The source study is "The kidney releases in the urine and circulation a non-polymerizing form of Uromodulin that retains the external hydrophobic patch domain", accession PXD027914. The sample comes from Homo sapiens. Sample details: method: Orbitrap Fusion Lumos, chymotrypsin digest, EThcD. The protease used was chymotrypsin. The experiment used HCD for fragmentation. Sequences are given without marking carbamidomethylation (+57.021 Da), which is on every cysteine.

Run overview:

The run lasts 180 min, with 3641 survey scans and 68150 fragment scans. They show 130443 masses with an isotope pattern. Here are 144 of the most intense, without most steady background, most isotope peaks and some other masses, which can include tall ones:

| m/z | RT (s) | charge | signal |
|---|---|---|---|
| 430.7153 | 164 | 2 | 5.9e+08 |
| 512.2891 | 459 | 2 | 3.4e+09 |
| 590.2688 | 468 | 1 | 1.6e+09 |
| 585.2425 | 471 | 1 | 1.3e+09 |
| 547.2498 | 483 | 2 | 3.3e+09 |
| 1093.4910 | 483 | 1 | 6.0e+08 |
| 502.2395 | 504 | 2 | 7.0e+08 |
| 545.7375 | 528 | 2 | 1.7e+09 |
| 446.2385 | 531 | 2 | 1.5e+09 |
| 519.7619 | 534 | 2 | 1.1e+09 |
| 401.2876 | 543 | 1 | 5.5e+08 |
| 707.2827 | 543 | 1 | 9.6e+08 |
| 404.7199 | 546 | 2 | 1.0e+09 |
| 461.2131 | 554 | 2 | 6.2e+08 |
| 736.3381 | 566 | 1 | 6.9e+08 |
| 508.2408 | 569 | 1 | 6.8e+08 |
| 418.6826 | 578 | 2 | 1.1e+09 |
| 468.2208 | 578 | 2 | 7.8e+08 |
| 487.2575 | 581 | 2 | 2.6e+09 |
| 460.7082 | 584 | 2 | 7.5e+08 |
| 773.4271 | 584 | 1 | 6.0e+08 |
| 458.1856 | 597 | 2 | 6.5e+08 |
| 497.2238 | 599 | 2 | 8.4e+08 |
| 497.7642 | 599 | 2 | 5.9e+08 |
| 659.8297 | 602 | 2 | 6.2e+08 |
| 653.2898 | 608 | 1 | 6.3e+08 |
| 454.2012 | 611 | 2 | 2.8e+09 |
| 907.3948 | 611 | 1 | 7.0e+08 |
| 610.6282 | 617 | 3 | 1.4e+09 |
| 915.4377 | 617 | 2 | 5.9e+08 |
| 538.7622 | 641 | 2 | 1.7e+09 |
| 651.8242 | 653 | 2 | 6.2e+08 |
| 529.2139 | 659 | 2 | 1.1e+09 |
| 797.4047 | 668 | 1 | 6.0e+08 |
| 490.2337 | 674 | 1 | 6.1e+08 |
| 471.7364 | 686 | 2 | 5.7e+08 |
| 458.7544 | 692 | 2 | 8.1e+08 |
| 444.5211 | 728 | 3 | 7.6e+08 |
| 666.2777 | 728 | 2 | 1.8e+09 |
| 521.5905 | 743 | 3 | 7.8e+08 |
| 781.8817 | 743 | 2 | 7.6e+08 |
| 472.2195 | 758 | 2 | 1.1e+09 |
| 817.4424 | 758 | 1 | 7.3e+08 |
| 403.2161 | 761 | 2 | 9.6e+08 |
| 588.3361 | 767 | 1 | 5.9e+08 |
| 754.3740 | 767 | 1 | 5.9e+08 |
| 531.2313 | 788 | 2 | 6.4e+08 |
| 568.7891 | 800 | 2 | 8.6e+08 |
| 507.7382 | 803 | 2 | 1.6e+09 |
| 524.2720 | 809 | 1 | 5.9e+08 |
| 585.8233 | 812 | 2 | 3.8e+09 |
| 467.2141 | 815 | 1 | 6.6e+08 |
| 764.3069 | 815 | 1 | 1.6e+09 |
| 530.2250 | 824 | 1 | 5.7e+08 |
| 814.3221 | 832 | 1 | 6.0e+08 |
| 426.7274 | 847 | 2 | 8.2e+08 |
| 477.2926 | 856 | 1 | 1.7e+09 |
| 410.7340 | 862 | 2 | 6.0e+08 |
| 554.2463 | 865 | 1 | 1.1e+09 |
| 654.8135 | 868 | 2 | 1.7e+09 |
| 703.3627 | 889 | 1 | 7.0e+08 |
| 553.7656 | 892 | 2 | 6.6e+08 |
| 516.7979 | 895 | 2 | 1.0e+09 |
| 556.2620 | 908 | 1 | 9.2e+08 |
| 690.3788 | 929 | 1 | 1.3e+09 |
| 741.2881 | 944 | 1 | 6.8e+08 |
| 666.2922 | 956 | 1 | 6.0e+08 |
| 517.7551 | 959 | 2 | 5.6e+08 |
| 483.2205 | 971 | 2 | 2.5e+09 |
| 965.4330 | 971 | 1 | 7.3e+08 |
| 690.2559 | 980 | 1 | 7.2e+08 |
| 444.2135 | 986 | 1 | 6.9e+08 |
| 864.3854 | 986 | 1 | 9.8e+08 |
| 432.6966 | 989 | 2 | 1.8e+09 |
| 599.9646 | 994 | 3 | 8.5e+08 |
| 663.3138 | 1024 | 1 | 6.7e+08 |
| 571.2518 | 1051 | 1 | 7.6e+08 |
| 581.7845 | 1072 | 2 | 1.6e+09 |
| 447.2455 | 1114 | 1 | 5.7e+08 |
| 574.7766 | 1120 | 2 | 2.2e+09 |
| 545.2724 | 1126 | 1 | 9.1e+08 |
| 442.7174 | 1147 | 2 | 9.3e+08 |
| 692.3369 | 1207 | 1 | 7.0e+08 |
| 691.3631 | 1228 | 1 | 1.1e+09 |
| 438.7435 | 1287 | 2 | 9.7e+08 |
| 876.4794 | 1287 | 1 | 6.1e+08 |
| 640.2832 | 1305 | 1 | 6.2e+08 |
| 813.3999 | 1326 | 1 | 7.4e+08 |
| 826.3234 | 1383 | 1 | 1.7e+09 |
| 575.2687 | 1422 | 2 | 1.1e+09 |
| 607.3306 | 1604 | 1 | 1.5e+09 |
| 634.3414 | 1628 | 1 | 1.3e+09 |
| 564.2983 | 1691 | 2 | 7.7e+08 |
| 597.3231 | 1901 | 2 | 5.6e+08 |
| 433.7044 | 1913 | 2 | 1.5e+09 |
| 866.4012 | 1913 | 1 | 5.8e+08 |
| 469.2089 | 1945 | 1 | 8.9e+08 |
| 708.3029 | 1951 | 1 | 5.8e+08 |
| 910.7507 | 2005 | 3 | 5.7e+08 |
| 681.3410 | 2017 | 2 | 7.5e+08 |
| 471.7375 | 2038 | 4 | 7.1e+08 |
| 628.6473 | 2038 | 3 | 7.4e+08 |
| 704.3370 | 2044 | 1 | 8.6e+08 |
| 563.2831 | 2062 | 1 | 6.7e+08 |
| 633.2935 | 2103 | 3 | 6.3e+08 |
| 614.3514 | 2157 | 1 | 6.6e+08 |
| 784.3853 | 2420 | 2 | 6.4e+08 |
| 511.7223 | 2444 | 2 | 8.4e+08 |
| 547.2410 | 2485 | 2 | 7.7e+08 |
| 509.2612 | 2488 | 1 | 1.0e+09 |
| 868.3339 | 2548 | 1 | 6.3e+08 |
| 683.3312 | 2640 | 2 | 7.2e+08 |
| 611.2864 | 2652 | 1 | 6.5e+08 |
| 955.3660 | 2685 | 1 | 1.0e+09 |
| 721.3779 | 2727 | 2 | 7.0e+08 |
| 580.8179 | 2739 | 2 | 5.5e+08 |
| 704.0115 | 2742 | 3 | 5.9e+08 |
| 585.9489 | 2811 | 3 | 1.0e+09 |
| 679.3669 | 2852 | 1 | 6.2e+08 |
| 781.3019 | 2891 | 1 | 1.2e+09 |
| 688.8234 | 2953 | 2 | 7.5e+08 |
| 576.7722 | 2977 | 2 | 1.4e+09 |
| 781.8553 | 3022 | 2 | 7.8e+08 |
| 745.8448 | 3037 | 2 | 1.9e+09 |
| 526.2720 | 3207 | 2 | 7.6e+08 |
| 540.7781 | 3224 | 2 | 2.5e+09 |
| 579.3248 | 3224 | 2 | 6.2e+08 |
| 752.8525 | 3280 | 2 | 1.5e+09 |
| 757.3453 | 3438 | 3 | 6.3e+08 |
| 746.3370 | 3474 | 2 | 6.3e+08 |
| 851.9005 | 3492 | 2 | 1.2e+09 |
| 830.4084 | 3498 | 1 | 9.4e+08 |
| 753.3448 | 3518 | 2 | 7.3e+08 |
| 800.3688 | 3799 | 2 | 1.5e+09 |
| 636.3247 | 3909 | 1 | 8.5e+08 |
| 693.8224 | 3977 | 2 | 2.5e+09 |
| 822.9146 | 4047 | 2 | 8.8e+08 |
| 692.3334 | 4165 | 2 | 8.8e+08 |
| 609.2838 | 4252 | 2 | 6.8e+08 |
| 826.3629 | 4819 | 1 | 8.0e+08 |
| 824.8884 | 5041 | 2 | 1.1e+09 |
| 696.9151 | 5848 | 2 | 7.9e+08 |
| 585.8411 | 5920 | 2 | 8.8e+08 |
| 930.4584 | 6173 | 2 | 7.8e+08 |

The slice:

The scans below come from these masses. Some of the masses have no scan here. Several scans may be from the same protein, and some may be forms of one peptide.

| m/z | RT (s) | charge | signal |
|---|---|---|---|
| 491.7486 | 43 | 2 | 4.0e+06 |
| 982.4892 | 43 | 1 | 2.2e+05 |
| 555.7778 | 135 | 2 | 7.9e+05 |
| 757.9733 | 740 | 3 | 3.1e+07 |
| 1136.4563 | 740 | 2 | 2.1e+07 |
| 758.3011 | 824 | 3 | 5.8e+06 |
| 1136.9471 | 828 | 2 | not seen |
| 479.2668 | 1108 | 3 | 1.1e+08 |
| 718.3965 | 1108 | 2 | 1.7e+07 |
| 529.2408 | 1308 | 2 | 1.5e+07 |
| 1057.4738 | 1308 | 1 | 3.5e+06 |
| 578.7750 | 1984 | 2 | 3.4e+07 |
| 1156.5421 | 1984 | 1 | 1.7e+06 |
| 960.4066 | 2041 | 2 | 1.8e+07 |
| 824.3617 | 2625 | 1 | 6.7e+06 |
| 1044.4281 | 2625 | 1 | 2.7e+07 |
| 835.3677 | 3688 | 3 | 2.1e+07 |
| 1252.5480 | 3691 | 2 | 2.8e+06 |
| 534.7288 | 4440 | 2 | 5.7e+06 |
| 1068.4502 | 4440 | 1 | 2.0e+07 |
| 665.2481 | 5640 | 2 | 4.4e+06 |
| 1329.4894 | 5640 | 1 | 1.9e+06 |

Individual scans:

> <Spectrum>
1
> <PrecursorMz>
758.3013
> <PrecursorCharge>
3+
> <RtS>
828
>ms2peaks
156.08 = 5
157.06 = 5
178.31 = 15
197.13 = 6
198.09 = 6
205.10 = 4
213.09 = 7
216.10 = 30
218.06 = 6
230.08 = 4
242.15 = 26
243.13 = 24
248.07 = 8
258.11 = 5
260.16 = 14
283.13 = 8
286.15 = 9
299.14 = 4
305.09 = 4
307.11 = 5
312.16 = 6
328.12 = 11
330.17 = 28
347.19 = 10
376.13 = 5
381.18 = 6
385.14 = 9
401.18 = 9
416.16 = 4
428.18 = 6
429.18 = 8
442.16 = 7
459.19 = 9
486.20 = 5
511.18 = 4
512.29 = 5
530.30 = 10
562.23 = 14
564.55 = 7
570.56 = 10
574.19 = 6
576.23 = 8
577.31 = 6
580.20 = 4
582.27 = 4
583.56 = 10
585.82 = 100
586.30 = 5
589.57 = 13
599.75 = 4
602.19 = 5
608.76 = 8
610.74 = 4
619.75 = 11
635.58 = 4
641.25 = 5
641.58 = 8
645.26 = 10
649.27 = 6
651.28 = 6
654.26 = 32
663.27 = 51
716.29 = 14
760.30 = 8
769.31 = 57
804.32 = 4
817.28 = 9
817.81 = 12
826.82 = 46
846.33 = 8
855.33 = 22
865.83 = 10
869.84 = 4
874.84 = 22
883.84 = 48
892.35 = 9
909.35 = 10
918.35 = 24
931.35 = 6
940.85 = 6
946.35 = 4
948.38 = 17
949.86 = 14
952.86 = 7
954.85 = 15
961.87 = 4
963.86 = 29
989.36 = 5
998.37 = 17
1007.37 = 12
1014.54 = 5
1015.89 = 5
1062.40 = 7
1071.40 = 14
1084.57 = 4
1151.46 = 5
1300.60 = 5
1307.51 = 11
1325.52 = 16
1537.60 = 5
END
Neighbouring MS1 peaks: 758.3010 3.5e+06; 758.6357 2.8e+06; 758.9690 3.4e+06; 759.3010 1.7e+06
Best candidate: ERDGKTCSGCSSPDN(deam)GGCSQL - 99%
Source protein: Pro-epidermal growth factor (EGF, P01133)
Peak identities: b14^2+ = 769.31; b12^2+ = 663.27; b17^2+ = 883.84; b15^2+ = 826.82; b12-18^2+ = 654.26; int(SQ) = 216.10; b18^2+ = 963.86; y3-17 = 330.17; y2-18 = 242.15; y2-17 = 243.13; b16^2+ = 855.33; b17-18^2+ = 874.84; y9 = 948.38; b19-18^2+ = 998.37; b12 = 1325.52; b18-18^2+ = 954.85; y2 = 260.16; b20^2+ = 1071.40; b19^2+ = 1007.37; b15-18^2+ = 817.81; b12-18 = 1307.51; int(PDN(deam)) = 328.12; b11^2+ = 619.75; y3 = 347.19; b3 = 401.18; int(PDN(deam)G) = 385.14; b2 = 286.15; b10^2+ = 576.23; b16-18^2+ = 846.33; b14-18^2+ = 760.30; int(CS) = 248.07; int(PD) = 213.09; int(PDN(deam)GG) = 442.16; b20-18^2+ = 1062.40; int(GC) = 218.06; y9-17 = 931.35; int(SQ-18) = 198.09; int(PDN(deam)GGC) = 602.19; b5 = 586.30; int(CSQ) = 376.13; b14 = 1537.60; b10 = 1151.46; int(CSG) = 305.09; b11-18^2+ = 610.74; int(N(deam)GG) = 230.08

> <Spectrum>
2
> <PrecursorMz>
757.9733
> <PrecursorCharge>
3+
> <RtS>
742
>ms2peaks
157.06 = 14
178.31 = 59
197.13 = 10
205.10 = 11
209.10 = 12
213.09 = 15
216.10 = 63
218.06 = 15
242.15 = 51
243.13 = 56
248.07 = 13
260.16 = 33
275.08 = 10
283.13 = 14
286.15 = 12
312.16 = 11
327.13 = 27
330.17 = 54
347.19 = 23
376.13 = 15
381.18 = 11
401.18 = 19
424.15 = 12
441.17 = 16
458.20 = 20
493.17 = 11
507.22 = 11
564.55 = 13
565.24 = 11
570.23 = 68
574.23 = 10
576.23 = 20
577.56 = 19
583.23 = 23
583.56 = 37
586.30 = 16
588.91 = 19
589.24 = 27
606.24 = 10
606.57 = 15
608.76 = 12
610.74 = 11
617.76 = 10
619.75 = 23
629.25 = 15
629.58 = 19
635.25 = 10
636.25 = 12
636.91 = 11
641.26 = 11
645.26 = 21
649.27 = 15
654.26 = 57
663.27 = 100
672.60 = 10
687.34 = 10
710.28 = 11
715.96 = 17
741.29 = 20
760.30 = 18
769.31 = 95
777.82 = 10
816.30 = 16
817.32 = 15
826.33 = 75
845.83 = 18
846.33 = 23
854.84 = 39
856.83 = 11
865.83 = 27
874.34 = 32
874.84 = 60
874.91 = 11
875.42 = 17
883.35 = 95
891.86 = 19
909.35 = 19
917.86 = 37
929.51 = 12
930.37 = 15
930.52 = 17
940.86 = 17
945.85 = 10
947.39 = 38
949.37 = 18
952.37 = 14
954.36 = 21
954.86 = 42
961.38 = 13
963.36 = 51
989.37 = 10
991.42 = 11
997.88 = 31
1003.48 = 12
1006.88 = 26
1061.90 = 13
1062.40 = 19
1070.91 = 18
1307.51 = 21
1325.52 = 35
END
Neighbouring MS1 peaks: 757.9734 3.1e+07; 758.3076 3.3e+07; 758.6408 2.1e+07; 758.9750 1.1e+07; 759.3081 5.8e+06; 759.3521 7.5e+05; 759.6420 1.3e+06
Relative to scan 1, this peptide measures about 0.98 Da lighter. Shared peaks include that scan's b5, b10^2+, b11^2+, b12, b12^2+, b14^2+, y2 and y3. Moved by the same mass, divided by the ion's charge: that scan's b15^2+ to 826.33, b16^2+ to 854.84, b17^2+ to 883.35, b18^2+ to 963.36, b19^2+ to 1006.88.
Best candidate: ERDGKTCSGCSSPDNGGCSQL - 99%
Source protein: Pro-epidermal growth factor (EGF, P01133)
Peak identities: b12^2+ = 663.27; b14^2+ = 769.31; b17^2+ = 883.35; b15^2+ = 826.33; int(SQ) = 216.10; b17-17^2+ = 874.84; b12-18^2+ = 654.26; y2-17 = 243.13; y3-17 = 330.17; b18^2+ = 963.36; y2-18 = 242.15; b18-17^2+ = 954.86; b16^2+ = 854.84; y9 = 947.39; b12 = 1325.52; y2 = 260.16; b17-18^2+ = 874.34; b19-18^2+ = 997.88; int(PDN) = 327.13; b19^2+ = 1006.88; b11^2+ = 619.75; y3 = 347.19; b16-17^2+ = 846.33; b12-18 = 1307.51; b18-18^2+ = 954.36; b10^2+ = 576.23; b4 = 458.20; b20-17^2+ = 1062.40; b3 = 401.18; b14-18^2+ = 760.30; b20^2+ = 1070.91; b16-18^2+ = 845.83; b4-17 = 441.17; b5 = 586.30; b15-18^2+ = 817.32; int(PD) = 213.09; int(CSQ) = 376.13; int(GC) = 218.06; y9-17 = 930.37; b20-18^2+ = 1061.90; int(CS) = 248.07; b2 = 286.15; b9 = 991.42; b11-18^2+ = 610.74; y4 = 507.22; int(GGC) = 275.08; b6 = 687.34

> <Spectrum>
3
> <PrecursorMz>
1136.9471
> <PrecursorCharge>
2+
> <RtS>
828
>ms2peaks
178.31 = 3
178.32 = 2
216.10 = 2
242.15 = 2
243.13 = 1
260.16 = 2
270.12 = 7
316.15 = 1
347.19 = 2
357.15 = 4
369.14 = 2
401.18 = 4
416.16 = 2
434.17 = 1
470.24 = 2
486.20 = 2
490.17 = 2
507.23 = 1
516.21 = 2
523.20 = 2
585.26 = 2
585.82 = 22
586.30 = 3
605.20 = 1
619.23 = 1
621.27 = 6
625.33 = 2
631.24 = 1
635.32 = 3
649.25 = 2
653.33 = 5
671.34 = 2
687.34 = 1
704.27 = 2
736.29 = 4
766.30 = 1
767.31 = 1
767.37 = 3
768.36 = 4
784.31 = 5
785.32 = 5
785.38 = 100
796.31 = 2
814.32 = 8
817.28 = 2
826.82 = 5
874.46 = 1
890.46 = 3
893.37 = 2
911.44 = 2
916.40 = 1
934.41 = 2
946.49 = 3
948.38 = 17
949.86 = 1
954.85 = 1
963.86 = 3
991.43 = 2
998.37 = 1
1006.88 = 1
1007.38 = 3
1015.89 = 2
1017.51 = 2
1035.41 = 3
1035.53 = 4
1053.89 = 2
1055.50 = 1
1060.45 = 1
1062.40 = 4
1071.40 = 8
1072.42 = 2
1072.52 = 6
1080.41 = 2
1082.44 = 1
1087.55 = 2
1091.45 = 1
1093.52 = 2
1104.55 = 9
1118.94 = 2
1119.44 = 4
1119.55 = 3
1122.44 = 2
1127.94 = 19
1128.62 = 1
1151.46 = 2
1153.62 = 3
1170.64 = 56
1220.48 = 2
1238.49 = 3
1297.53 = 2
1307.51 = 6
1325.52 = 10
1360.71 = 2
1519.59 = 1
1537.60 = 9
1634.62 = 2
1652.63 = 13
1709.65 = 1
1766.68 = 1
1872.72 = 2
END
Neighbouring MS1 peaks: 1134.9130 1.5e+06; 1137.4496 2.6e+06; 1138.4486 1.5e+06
The same neutral mass as scan 1, in a different charge state and at about the same time. Recurring here: scan 1's b14, b15^2+, b18^2+, b19^2+, b20^2+, y2, y3 and y9.
Best candidate: ERDGKTCSGCSSPDN(deam)GGCSQL - 99%
Source protein: Pro-epidermal growth factor (EGF, P01133)
Peak identities: p-18^2+ = 1127.94; y9 = 948.38; b15 = 1652.63; b12 = 1325.52; b14 = 1537.60; b20^2+ = 1071.40; b12-18 = 1307.51; y6 = 621.27; b15^2+ = 826.82; y7 = 736.29; b3 = 401.18; b20-18^2+ = 1062.40; b5 = 586.30; y10 = 1035.41; b18^2+ = 963.86; b19^2+ = 1007.38; b11 = 1238.49; b15-18 = 1634.62; b10 = 1151.46; y18 = 1872.72; a12 = 1297.53; b9 = 991.43; b11-18 = 1220.48; y2-18 = 242.15; y2 = 260.16; b8 = 934.41; y11 = 1122.44; y3 = 347.19; y20^2+ = 1072.42; b19-18^2+ = 998.37; b16 = 1709.65; b8-18 = 916.40; b14-18 = 1519.59; b18-18^2+ = 954.85; y4 = 507.23; b6 = 687.34; y2-17 = 243.13; b17 = 1766.68

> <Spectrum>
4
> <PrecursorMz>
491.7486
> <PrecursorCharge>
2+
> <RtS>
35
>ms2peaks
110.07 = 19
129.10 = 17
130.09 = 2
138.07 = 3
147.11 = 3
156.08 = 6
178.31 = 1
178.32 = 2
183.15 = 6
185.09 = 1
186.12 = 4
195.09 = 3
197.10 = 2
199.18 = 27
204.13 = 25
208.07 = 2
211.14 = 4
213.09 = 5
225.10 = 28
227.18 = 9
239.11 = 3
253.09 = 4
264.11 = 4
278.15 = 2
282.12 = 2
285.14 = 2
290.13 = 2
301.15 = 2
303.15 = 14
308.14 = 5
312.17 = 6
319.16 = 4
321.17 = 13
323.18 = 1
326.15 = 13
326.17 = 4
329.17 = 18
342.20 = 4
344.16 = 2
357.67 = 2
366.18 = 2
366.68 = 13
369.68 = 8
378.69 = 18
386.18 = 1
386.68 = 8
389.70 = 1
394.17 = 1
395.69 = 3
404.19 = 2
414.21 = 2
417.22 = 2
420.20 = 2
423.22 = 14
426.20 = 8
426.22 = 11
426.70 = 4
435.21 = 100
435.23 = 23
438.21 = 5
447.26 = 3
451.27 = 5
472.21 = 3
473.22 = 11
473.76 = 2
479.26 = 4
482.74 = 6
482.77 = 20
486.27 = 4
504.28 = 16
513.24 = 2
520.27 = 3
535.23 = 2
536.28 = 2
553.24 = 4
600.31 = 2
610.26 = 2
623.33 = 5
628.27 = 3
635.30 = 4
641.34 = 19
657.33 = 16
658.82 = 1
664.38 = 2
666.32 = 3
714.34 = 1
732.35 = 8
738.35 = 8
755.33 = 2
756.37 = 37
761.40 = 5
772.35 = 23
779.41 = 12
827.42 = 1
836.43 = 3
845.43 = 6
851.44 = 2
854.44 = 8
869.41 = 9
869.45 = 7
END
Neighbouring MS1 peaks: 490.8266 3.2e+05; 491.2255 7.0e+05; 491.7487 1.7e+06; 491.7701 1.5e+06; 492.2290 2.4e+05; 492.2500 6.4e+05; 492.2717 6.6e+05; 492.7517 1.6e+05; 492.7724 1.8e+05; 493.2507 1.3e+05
Best candidate: LPDGKRCH - 99%
Source protein: Pro-epidermal growth factor (EGF, P01133)
Peak identities: y7^2+ = 435.21; y6 = 772.35; imm H = 110.07; y5^2+ = 329.17; y5 = 657.33; y7 = 869.41; y6^2+ = 386.68; y7-18^2+ = 426.20; a2 = 183.15; p-18^2+ = 482.74; y1 = 156.08; b3 = 326.17; b2 = 211.14; y7-17^2+ = 426.70; y3 = 472.21; y1-18 = 138.07; y6-17 = 755.33; b7^2+ = 414.21; int(DGK) = 301.15; y4 = 600.31; int(PDGKRC) = 714.34; b7 = 827.42

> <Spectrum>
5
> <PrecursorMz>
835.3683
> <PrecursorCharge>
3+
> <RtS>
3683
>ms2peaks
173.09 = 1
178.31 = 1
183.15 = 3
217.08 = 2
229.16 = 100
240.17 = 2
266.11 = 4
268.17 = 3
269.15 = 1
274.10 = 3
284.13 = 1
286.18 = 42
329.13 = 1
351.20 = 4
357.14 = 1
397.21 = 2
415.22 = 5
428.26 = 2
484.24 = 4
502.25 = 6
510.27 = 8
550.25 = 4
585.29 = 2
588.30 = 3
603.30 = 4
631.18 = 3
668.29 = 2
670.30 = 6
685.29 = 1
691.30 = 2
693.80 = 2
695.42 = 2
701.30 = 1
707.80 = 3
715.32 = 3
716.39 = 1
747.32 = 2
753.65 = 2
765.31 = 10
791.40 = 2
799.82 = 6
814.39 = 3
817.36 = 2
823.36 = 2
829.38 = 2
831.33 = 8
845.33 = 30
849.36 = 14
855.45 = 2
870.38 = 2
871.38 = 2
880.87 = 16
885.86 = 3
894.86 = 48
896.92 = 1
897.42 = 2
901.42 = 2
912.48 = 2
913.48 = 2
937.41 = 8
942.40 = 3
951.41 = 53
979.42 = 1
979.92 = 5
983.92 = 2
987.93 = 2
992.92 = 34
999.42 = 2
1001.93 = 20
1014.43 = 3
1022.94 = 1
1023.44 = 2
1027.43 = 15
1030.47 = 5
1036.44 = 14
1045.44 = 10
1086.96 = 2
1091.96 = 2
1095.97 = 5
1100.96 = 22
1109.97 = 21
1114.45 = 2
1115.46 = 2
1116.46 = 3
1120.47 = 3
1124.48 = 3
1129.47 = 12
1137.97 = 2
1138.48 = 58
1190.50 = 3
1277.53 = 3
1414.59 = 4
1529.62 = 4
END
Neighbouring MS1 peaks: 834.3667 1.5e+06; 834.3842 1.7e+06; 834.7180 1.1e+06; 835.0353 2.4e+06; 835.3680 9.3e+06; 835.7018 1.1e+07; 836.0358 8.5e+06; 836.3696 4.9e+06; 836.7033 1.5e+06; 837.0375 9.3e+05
Best candidate: VSCPRN(deam)VSECSHDCVLTSEGPL - 95%
Source protein: Pro-epidermal growth factor (EGF, P01133)
Peak identities: y2 = 229.16; b20^2+ = 1138.48; b16^2+ = 951.41; b15^2+ = 894.86; y3 = 286.18; b17-18^2+ = 992.92; b14^2+ = 845.33; b19-18^2+ = 1100.96; b19^2+ = 1109.97; b17^2+ = 1001.93; b18-18^2+ = 1036.44; b20-18^2+ = 1129.47; b18^2+ = 1045.44; b13^2+ = 765.31; y5 = 502.25; b9 = 1030.47; y4 = 415.22; y6 = 603.30; int(EGP-18) = 266.11; b12 = 1414.59; b13 = 1529.62; y5-18 = 484.24; b16-18^2+ = 942.40; b11 = 1277.53; int(SEG) = 274.10; b7 = 814.39; y3-18 = 268.17; b6 = 715.32; b15-18^2+ = 885.86; b10 = 1190.50; b12^2+ = 707.80; y4-18 = 397.21; int(SE) = 217.08; b8 = 901.42; y6-18 = 585.29; y7 = 716.39; int(EGP) = 284.13; b3-18 = 329.13

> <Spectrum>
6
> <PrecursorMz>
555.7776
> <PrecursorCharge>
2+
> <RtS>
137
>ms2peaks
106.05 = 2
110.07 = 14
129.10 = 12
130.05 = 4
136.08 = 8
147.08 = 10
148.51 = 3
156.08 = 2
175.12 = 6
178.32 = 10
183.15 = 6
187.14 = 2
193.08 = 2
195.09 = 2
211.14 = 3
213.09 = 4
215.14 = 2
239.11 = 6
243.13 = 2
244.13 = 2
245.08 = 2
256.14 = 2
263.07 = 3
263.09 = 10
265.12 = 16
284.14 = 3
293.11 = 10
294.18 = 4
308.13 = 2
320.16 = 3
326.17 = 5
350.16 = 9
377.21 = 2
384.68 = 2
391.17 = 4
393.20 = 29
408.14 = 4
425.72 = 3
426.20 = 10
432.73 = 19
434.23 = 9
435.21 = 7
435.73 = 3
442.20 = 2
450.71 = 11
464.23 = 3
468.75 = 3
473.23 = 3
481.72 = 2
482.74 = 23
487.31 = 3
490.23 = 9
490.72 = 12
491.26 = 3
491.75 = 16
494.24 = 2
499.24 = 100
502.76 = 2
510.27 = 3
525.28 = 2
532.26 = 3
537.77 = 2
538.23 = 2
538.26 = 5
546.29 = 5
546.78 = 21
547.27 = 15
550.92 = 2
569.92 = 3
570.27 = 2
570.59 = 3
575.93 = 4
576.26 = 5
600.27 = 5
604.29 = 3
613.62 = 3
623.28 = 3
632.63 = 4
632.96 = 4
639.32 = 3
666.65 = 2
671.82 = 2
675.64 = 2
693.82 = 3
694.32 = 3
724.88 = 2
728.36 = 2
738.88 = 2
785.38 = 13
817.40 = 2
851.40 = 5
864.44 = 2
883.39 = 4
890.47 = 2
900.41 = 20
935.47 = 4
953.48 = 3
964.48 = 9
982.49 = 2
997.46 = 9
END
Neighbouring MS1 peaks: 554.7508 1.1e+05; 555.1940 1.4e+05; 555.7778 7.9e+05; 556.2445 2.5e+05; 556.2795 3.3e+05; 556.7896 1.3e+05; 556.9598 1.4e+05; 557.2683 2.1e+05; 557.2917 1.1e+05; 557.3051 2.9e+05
Against scan 4, this peptide measures about 128.06 Da heavier. The peaks in common include that scan's b2 and b3. Moved by the same mass, divided by the ion's charge: that scan's y1 to 284.14 (y2 here), y3 to 600.27 (y4 here), y4 to 728.36 (y5 here), y5 to 785.38 (y6 here), y5^2+ to 393.20 (y6^2+ here).
Best candidate: LPDGKRCHQ - 99%
Source protein: Pro-epidermal growth factor (EGF, P01133)
Peak identities: y8^2+ = 499.24; y6^2+ = 393.20; b8^2+ = 482.74; p-18^2+ = 546.78; y7 = 900.41; p-17^2+ = 547.27; imm H = 110.07; y6 = 785.38; y8-17^2+ = 490.72; y7^2+ = 450.71; y1 = 147.08; b8 = 964.48; y8-18^2+ = 490.23; y8 = 997.46; a2 = 183.15; b3 = 326.17; y4 = 600.27; y1-17 = 130.05; int(PD) = 213.09; y7-17 = 883.39; b2 = 211.14; y2 = 284.14; y7-17^2+ = 442.20; y6-17^2+ = 384.68; y5 = 728.36

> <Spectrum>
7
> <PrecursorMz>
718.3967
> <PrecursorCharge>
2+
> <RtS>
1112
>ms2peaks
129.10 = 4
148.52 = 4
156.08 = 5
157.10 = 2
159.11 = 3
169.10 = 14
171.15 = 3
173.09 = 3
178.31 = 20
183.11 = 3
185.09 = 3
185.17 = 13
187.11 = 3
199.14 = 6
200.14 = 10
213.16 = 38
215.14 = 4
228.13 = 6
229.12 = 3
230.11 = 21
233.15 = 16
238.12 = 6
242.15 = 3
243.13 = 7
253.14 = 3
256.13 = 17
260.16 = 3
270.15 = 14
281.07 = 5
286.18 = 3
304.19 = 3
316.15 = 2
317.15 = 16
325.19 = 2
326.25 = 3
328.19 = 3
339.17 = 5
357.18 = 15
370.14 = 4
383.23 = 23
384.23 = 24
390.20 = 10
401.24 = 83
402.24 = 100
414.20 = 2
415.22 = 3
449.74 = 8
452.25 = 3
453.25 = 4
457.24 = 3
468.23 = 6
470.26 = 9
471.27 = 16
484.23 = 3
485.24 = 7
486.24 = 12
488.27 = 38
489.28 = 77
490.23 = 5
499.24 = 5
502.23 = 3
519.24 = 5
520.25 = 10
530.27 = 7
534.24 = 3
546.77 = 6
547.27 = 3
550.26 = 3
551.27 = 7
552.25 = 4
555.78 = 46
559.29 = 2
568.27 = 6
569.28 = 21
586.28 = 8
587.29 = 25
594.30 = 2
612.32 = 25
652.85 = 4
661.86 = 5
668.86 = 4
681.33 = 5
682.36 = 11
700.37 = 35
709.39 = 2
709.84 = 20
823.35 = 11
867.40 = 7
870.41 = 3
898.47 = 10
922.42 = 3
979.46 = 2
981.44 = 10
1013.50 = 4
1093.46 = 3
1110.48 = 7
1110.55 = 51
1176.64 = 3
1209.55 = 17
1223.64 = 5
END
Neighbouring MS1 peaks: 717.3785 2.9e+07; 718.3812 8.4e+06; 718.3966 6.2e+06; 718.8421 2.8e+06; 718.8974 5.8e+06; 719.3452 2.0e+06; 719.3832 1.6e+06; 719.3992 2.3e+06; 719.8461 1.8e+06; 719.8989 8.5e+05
Best candidate: VLLPDGKRCHQL - 99%
Source protein: Pro-epidermal growth factor (EGF, P01133)
Peak identities: y9 = 1110.55; y9^2+ = 555.78; b2 = 213.16; y10^2+ = 612.32; a2 = 185.17; y7 = 898.47; y7^2+ = 449.74; y2-17 = 243.13; y9-18^2+ = 546.77; y10 = 1223.64; b11^2+ = 652.85; y11^2+ = 668.86; y8 = 1013.50; y2-18 = 242.15; b10 = 1176.64; y9-17^2+ = 547.27; b3 = 326.25; y2 = 260.16; p-18^2+ = 709.39

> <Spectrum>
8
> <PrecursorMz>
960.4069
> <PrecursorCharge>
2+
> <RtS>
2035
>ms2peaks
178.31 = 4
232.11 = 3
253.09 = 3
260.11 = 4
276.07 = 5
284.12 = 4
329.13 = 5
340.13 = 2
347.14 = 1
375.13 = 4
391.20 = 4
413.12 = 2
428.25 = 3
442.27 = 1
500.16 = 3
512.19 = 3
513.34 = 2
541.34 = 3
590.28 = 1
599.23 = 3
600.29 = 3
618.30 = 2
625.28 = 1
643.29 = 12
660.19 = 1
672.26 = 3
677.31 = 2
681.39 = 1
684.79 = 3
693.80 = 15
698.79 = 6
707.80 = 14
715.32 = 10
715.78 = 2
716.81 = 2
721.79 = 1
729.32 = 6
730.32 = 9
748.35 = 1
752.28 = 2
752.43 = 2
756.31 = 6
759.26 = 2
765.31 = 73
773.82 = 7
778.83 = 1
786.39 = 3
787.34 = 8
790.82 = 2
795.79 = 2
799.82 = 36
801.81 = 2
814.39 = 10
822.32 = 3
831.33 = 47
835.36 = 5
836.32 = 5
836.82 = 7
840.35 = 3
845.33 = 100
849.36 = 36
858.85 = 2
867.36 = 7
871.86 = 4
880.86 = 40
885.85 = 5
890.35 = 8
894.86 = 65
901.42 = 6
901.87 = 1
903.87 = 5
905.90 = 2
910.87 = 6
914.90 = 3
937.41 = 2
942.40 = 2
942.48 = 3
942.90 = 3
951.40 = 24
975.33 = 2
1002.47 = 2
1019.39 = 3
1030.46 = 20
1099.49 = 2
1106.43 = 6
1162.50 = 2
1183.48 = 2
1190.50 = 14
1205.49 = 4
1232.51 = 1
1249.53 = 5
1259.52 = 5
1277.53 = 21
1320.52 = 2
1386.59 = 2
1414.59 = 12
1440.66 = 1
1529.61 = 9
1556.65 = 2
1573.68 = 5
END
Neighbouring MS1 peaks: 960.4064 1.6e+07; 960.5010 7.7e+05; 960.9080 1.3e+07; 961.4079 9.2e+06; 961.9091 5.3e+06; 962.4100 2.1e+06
Against scan 5, the neutral mass is about 584.28 Da lighter. The peaks in common include that scan's b10, b11, b12, b12^2+, b13, b13^2+, b14^2+ and b15^2+.
Best candidate: VSCPRN(deam)VSECSHDCVL - 99%
Source protein: Pro-epidermal growth factor (EGF, P01133)
Peak identities: b14^2+ = 845.33; b13^2+ = 765.31; b15^2+ = 894.86; p-18^2+ = 951.40; b11 = 1277.53; b9 = 1030.46; b12^2+ = 707.80; b10 = 1190.50; y5 = 643.29; b12 = 1414.59; b7 = 814.39; b6 = 715.32; b13 = 1529.61; y6 = 730.32; y13^2+ = 787.34; y7 = 890.35; y14^2+ = 867.36; b14-17^2+ = 836.82; b8 = 901.42; y9 = 1106.43; b12-18^2+ = 698.79; y15^2+ = 910.87; b13-18^2+ = 756.31; a11 = 1249.53; b14-18^2+ = 836.32; b3-18 = 329.13; b11-18 = 1259.52; b15-18^2+ = 885.85; int(DC) = 276.07; y13 = 1573.68; int(CV) = 260.11; int(DCV) = 375.13; y10 = 1205.49; y3 = 391.20; int(CSHD) = 500.16; int(HDCV) = 512.19; int(HD) = 253.09; b5 = 600.29; a7 = 786.39; y8 = 1019.39; int(CV-28) = 232.11; a10 = 1162.50; a9 = 1002.47; int(HDC) = 413.12; a12 = 1386.59; y14-17^2+ = 858.85; y13-17 = 1556.65; y11 = 1320.52; int(SHD) = 340.13; y13-17^2+ = 778.83; b3 = 347.14; y15-18^2+ = 901.87; y5-18 = 625.28

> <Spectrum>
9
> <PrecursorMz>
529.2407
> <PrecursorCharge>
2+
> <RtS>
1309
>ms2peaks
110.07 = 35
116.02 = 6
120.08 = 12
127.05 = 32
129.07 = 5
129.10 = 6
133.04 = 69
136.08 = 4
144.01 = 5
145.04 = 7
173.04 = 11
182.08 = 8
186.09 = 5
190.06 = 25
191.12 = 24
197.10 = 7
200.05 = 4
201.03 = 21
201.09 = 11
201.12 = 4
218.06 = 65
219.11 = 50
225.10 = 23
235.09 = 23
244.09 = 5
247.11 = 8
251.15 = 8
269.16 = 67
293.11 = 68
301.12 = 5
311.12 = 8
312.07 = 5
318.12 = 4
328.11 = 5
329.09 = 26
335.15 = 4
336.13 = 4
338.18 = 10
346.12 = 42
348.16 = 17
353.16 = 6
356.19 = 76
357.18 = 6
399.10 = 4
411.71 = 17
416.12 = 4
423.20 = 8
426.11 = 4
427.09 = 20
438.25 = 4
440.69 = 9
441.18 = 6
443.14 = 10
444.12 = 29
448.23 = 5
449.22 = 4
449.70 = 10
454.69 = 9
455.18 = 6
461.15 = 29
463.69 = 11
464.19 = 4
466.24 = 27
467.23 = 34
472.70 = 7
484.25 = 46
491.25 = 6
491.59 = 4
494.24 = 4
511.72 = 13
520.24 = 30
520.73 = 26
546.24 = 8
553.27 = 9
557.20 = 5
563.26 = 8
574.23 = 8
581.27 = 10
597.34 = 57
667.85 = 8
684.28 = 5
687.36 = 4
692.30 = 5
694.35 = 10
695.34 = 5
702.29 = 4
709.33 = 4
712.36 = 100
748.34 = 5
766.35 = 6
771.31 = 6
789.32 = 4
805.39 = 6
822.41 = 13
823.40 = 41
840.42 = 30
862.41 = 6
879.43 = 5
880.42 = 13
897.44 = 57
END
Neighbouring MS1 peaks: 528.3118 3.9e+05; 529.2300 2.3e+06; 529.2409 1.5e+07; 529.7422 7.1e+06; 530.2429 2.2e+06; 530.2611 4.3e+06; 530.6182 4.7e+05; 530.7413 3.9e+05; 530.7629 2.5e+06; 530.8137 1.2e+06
Best candidate: CGQDLQSHL - 99%
Source protein: Pro-epidermal growth factor (EGF, P01133)
Peak identities: y6 = 712.36; y3 = 356.19; a1 = 133.04; y2 = 269.16; b2 = 218.06; y8 = 897.44; y5 = 597.34; y4 = 484.25; b3 = 346.12; y7-17 = 823.40; imm H = 110.07; y4-17 = 467.23; y7 = 840.42; p-18^2+ = 520.24; b4 = 461.15; b4-17 = 444.12; y4-18 = 466.24; p-17^2+ = 520.73; b3-17 = 329.09; a2 = 190.06; int(SH) = 225.10; y7-18^2+ = 411.71; y8-17 = 880.42; y7-18 = 822.41; b8^2+ = 463.69; b4-18 = 443.14; y3-18 = 338.18; y6-18 = 694.35; b8-18^2+ = 454.69; b5 = 574.23; y2-18 = 251.15; a5 = 546.24; int(SH-28) = 197.10; b7-18 = 771.31; b8-17^2+ = 455.18; int(QSH) = 353.16; int(QDL) = 357.18; int(GQD) = 301.12; int(GQ) = 186.09; int(QD) = 244.09; y8-18 = 879.43; y6-17 = 695.34; b3-18 = 328.11; b5-17 = 557.20; b6-18 = 684.28; a3 = 318.12; b7 = 789.32; b6 = 702.29; int(QSH-18) = 335.15; b2-18 = 200.05

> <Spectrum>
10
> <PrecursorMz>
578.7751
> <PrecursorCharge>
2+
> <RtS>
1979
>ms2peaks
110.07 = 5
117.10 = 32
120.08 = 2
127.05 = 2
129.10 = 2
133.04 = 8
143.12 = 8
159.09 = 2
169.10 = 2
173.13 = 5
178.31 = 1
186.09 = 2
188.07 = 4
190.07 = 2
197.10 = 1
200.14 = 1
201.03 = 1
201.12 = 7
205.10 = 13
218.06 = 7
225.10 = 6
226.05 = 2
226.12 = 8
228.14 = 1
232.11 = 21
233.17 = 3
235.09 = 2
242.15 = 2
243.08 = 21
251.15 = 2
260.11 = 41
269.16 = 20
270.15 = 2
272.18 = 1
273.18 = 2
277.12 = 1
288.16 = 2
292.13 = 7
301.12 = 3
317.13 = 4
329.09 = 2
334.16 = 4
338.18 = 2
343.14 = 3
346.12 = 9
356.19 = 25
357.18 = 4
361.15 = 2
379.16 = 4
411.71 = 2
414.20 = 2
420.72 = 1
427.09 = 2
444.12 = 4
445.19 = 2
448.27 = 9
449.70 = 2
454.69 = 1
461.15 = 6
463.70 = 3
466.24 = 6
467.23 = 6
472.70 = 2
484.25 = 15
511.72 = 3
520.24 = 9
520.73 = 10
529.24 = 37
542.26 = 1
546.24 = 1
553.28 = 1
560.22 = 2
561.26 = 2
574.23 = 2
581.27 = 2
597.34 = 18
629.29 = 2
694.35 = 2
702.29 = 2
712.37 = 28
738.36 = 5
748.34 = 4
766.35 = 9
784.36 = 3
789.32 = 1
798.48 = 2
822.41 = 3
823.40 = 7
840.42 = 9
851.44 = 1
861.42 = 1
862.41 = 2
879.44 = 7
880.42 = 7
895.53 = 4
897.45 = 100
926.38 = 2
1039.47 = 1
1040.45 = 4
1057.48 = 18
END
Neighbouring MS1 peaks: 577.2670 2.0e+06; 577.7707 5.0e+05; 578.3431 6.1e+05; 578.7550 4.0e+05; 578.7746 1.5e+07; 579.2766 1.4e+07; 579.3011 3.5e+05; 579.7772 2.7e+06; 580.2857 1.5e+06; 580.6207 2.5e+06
Relative to scan 9, this peptide measures about 99.07 Da heavier. Recurring here: scan 9's y2, y3, y4, y5, y6, y7 and y8. Moved by the same mass: that scan's b2 to 317.13 (b3 here), b3 to 445.19 (b4 here), b4 to 560.22 (b5 here).
Best candidate: VCGQDLQSHL - 99%
Source protein: Pro-epidermal growth factor (EGF, P01133)
Peak identities: y8 = 897.45; b2 = 260.11; y9^2+ = 529.24; y6 = 712.37; y3 = 356.19; a2 = 232.11; y2 = 269.16; y5 = 597.34; y9 = 1057.48; y4 = 484.25; y9-17^2+ = 520.73; int(CGQ) = 346.12; y9-18^2+ = 520.24; y7 = 840.42; imm C(cam) = 133.04; y8-18 = 879.44; y7-17 = 823.40; int(CG) = 218.06; y8-17 = 880.42; y4-18 = 466.24; int(CGQD) = 461.15; y4-17 = 467.23; int(SH) = 225.10; imm H = 110.07; int(QDL) = 357.18; b3 = 317.13; y9-17 = 1040.45; y7-18 = 822.41; int(GQD) = 301.12; y3-18 = 338.18; y6-18 = 694.35; int(GQDL) = 414.20; b5 = 560.22; y2-18 = 251.15; b4 = 445.19; y7-18^2+ = 411.71; int(CG-28) = 190.07; int(GQ) = 186.09; int(LQ) = 242.15; y9-18 = 1039.47; y7^2+ = 420.72; int(SH-28) = 197.10

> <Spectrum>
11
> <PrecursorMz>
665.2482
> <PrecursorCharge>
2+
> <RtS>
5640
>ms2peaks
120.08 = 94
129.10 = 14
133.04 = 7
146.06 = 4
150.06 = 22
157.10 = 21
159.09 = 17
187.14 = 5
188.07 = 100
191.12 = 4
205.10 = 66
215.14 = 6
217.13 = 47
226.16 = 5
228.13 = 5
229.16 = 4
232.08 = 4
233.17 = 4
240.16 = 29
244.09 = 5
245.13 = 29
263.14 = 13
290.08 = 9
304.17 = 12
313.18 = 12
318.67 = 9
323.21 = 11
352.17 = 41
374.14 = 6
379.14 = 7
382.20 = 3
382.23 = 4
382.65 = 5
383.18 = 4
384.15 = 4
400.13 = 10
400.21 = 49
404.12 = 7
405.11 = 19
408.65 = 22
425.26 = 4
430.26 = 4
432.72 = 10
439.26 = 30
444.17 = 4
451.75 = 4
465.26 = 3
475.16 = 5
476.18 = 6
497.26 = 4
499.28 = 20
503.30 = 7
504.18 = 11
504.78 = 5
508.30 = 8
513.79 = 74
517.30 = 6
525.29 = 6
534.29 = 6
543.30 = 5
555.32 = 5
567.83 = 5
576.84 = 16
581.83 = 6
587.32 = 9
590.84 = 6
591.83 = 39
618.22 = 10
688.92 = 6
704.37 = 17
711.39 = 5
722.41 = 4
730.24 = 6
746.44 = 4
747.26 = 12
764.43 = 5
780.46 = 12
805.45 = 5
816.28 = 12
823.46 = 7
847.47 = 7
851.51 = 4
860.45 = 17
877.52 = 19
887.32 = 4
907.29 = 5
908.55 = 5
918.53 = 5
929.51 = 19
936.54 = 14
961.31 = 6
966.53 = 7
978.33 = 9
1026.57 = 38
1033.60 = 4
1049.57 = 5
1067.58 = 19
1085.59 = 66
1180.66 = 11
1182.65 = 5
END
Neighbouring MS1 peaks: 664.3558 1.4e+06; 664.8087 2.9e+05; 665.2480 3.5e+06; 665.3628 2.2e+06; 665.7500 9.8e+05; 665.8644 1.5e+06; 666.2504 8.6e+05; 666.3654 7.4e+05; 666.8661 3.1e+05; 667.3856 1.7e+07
Best candidate: CEDVNECAFW - 99%
Source protein: Pro-epidermal growth factor (EGF, P01133)
Peak identities: imm F = 120.08; y1 = 205.10; y2 = 352.17; b3 = 405.11; imm W = 159.09; b6 = 747.26; b4 = 504.18; b5 = 618.22; b2 = 290.08; b8 = 978.33; int(NEC) = 404.12; a1 = 133.04; int(CAF) = 379.14; b6-17 = 730.24; a4 = 476.18; b8-17 = 961.31; b7 = 907.29; int(NECA) = 475.16

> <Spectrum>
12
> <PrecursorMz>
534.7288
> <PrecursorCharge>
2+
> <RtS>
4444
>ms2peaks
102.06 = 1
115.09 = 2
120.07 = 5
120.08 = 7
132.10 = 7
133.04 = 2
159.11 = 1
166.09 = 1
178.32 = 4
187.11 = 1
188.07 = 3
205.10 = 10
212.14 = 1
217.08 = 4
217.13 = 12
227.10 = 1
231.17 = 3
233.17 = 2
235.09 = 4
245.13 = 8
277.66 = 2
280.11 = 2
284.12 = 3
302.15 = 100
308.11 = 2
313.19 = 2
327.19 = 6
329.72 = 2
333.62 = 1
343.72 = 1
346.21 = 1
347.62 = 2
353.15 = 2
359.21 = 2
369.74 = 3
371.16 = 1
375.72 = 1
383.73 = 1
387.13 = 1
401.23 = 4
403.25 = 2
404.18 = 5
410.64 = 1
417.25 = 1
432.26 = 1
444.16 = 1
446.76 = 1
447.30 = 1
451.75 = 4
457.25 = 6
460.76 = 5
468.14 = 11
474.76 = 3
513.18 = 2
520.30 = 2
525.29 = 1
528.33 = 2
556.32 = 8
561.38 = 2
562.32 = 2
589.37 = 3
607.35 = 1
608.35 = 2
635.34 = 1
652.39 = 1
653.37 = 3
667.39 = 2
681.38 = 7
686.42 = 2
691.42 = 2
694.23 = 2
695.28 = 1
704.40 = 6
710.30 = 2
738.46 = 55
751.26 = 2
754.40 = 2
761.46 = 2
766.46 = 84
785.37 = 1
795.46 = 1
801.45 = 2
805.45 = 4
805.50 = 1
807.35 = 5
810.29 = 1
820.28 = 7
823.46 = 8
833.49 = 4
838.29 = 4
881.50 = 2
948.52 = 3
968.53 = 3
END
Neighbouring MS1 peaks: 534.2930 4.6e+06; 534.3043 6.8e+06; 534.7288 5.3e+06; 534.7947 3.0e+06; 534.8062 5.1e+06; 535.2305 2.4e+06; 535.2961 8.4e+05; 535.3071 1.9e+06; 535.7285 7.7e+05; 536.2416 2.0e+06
Best candidate: CFCPEGSVL - 90%
Source protein: Pro-epidermal growth factor (EGF, P01133)
Peak identities: b3 = 468.14; imm F = 120.08; y1 = 132.10; b7-18 = 820.28; b7 = 838.29; y2 = 231.17; b2 = 308.11; b6 = 751.26; a1 = 133.04; b5 = 694.23; a2 = 280.11; a7 = 810.29; imm E = 102.06

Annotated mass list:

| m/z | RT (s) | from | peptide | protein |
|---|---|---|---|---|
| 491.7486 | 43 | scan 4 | LPDGKRCH | EGF |
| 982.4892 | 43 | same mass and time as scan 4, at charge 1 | LPDGKRCH | EGF |
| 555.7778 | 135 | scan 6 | LPDGKRCHQ | EGF |
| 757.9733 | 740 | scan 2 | ERDGKTCSGCSSPDNGGCSQL | EGF |
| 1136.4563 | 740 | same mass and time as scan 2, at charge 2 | ERDGKTCSGCSSPDNGGCSQL | EGF |
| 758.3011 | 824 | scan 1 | ERDGKTCSGCSSPDN(deam)GGCSQL | EGF |
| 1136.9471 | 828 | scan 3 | ERDGKTCSGCSSPDN(deam)GGCSQL | EGF |
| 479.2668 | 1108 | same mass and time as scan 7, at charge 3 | VLLPDGKRCHQL | EGF |
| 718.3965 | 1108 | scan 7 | VLLPDGKRCHQL | EGF |
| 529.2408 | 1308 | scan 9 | CGQDLQSHL | EGF |
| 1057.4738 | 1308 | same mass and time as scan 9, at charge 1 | CGQDLQSHL | EGF |
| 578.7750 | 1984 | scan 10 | VCGQDLQSHL | EGF |
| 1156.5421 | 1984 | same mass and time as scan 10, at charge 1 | VCGQDLQSHL | EGF |
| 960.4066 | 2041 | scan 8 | VSCPRN(deam)VSECSHDCVL | EGF |
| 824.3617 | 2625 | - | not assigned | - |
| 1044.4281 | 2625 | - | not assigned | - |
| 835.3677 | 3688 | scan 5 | VSCPRN(deam)VSECSHDCVLTSEGPL | EGF |
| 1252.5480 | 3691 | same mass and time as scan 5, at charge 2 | VSCPRN(deam)VSECSHDCVLTSEGPL | EGF |
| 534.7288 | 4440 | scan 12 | CFCPEGSVL | EGF |
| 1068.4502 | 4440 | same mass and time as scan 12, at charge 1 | CFCPEGSVL | EGF |
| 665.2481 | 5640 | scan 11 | CEDVNECAFW | EGF |
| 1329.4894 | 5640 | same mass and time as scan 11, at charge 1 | CEDVNECAFW | EGF |

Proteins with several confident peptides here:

- Scans 1, 2, 3, 4, 5, 6, 7, 8, 9, 10, 11 and 12: 10 peptides of Pro-epidermal growth factor (EGF, P01133). These scans cover residues 329-338, 354-363 and 387-450 of its 1207 residues.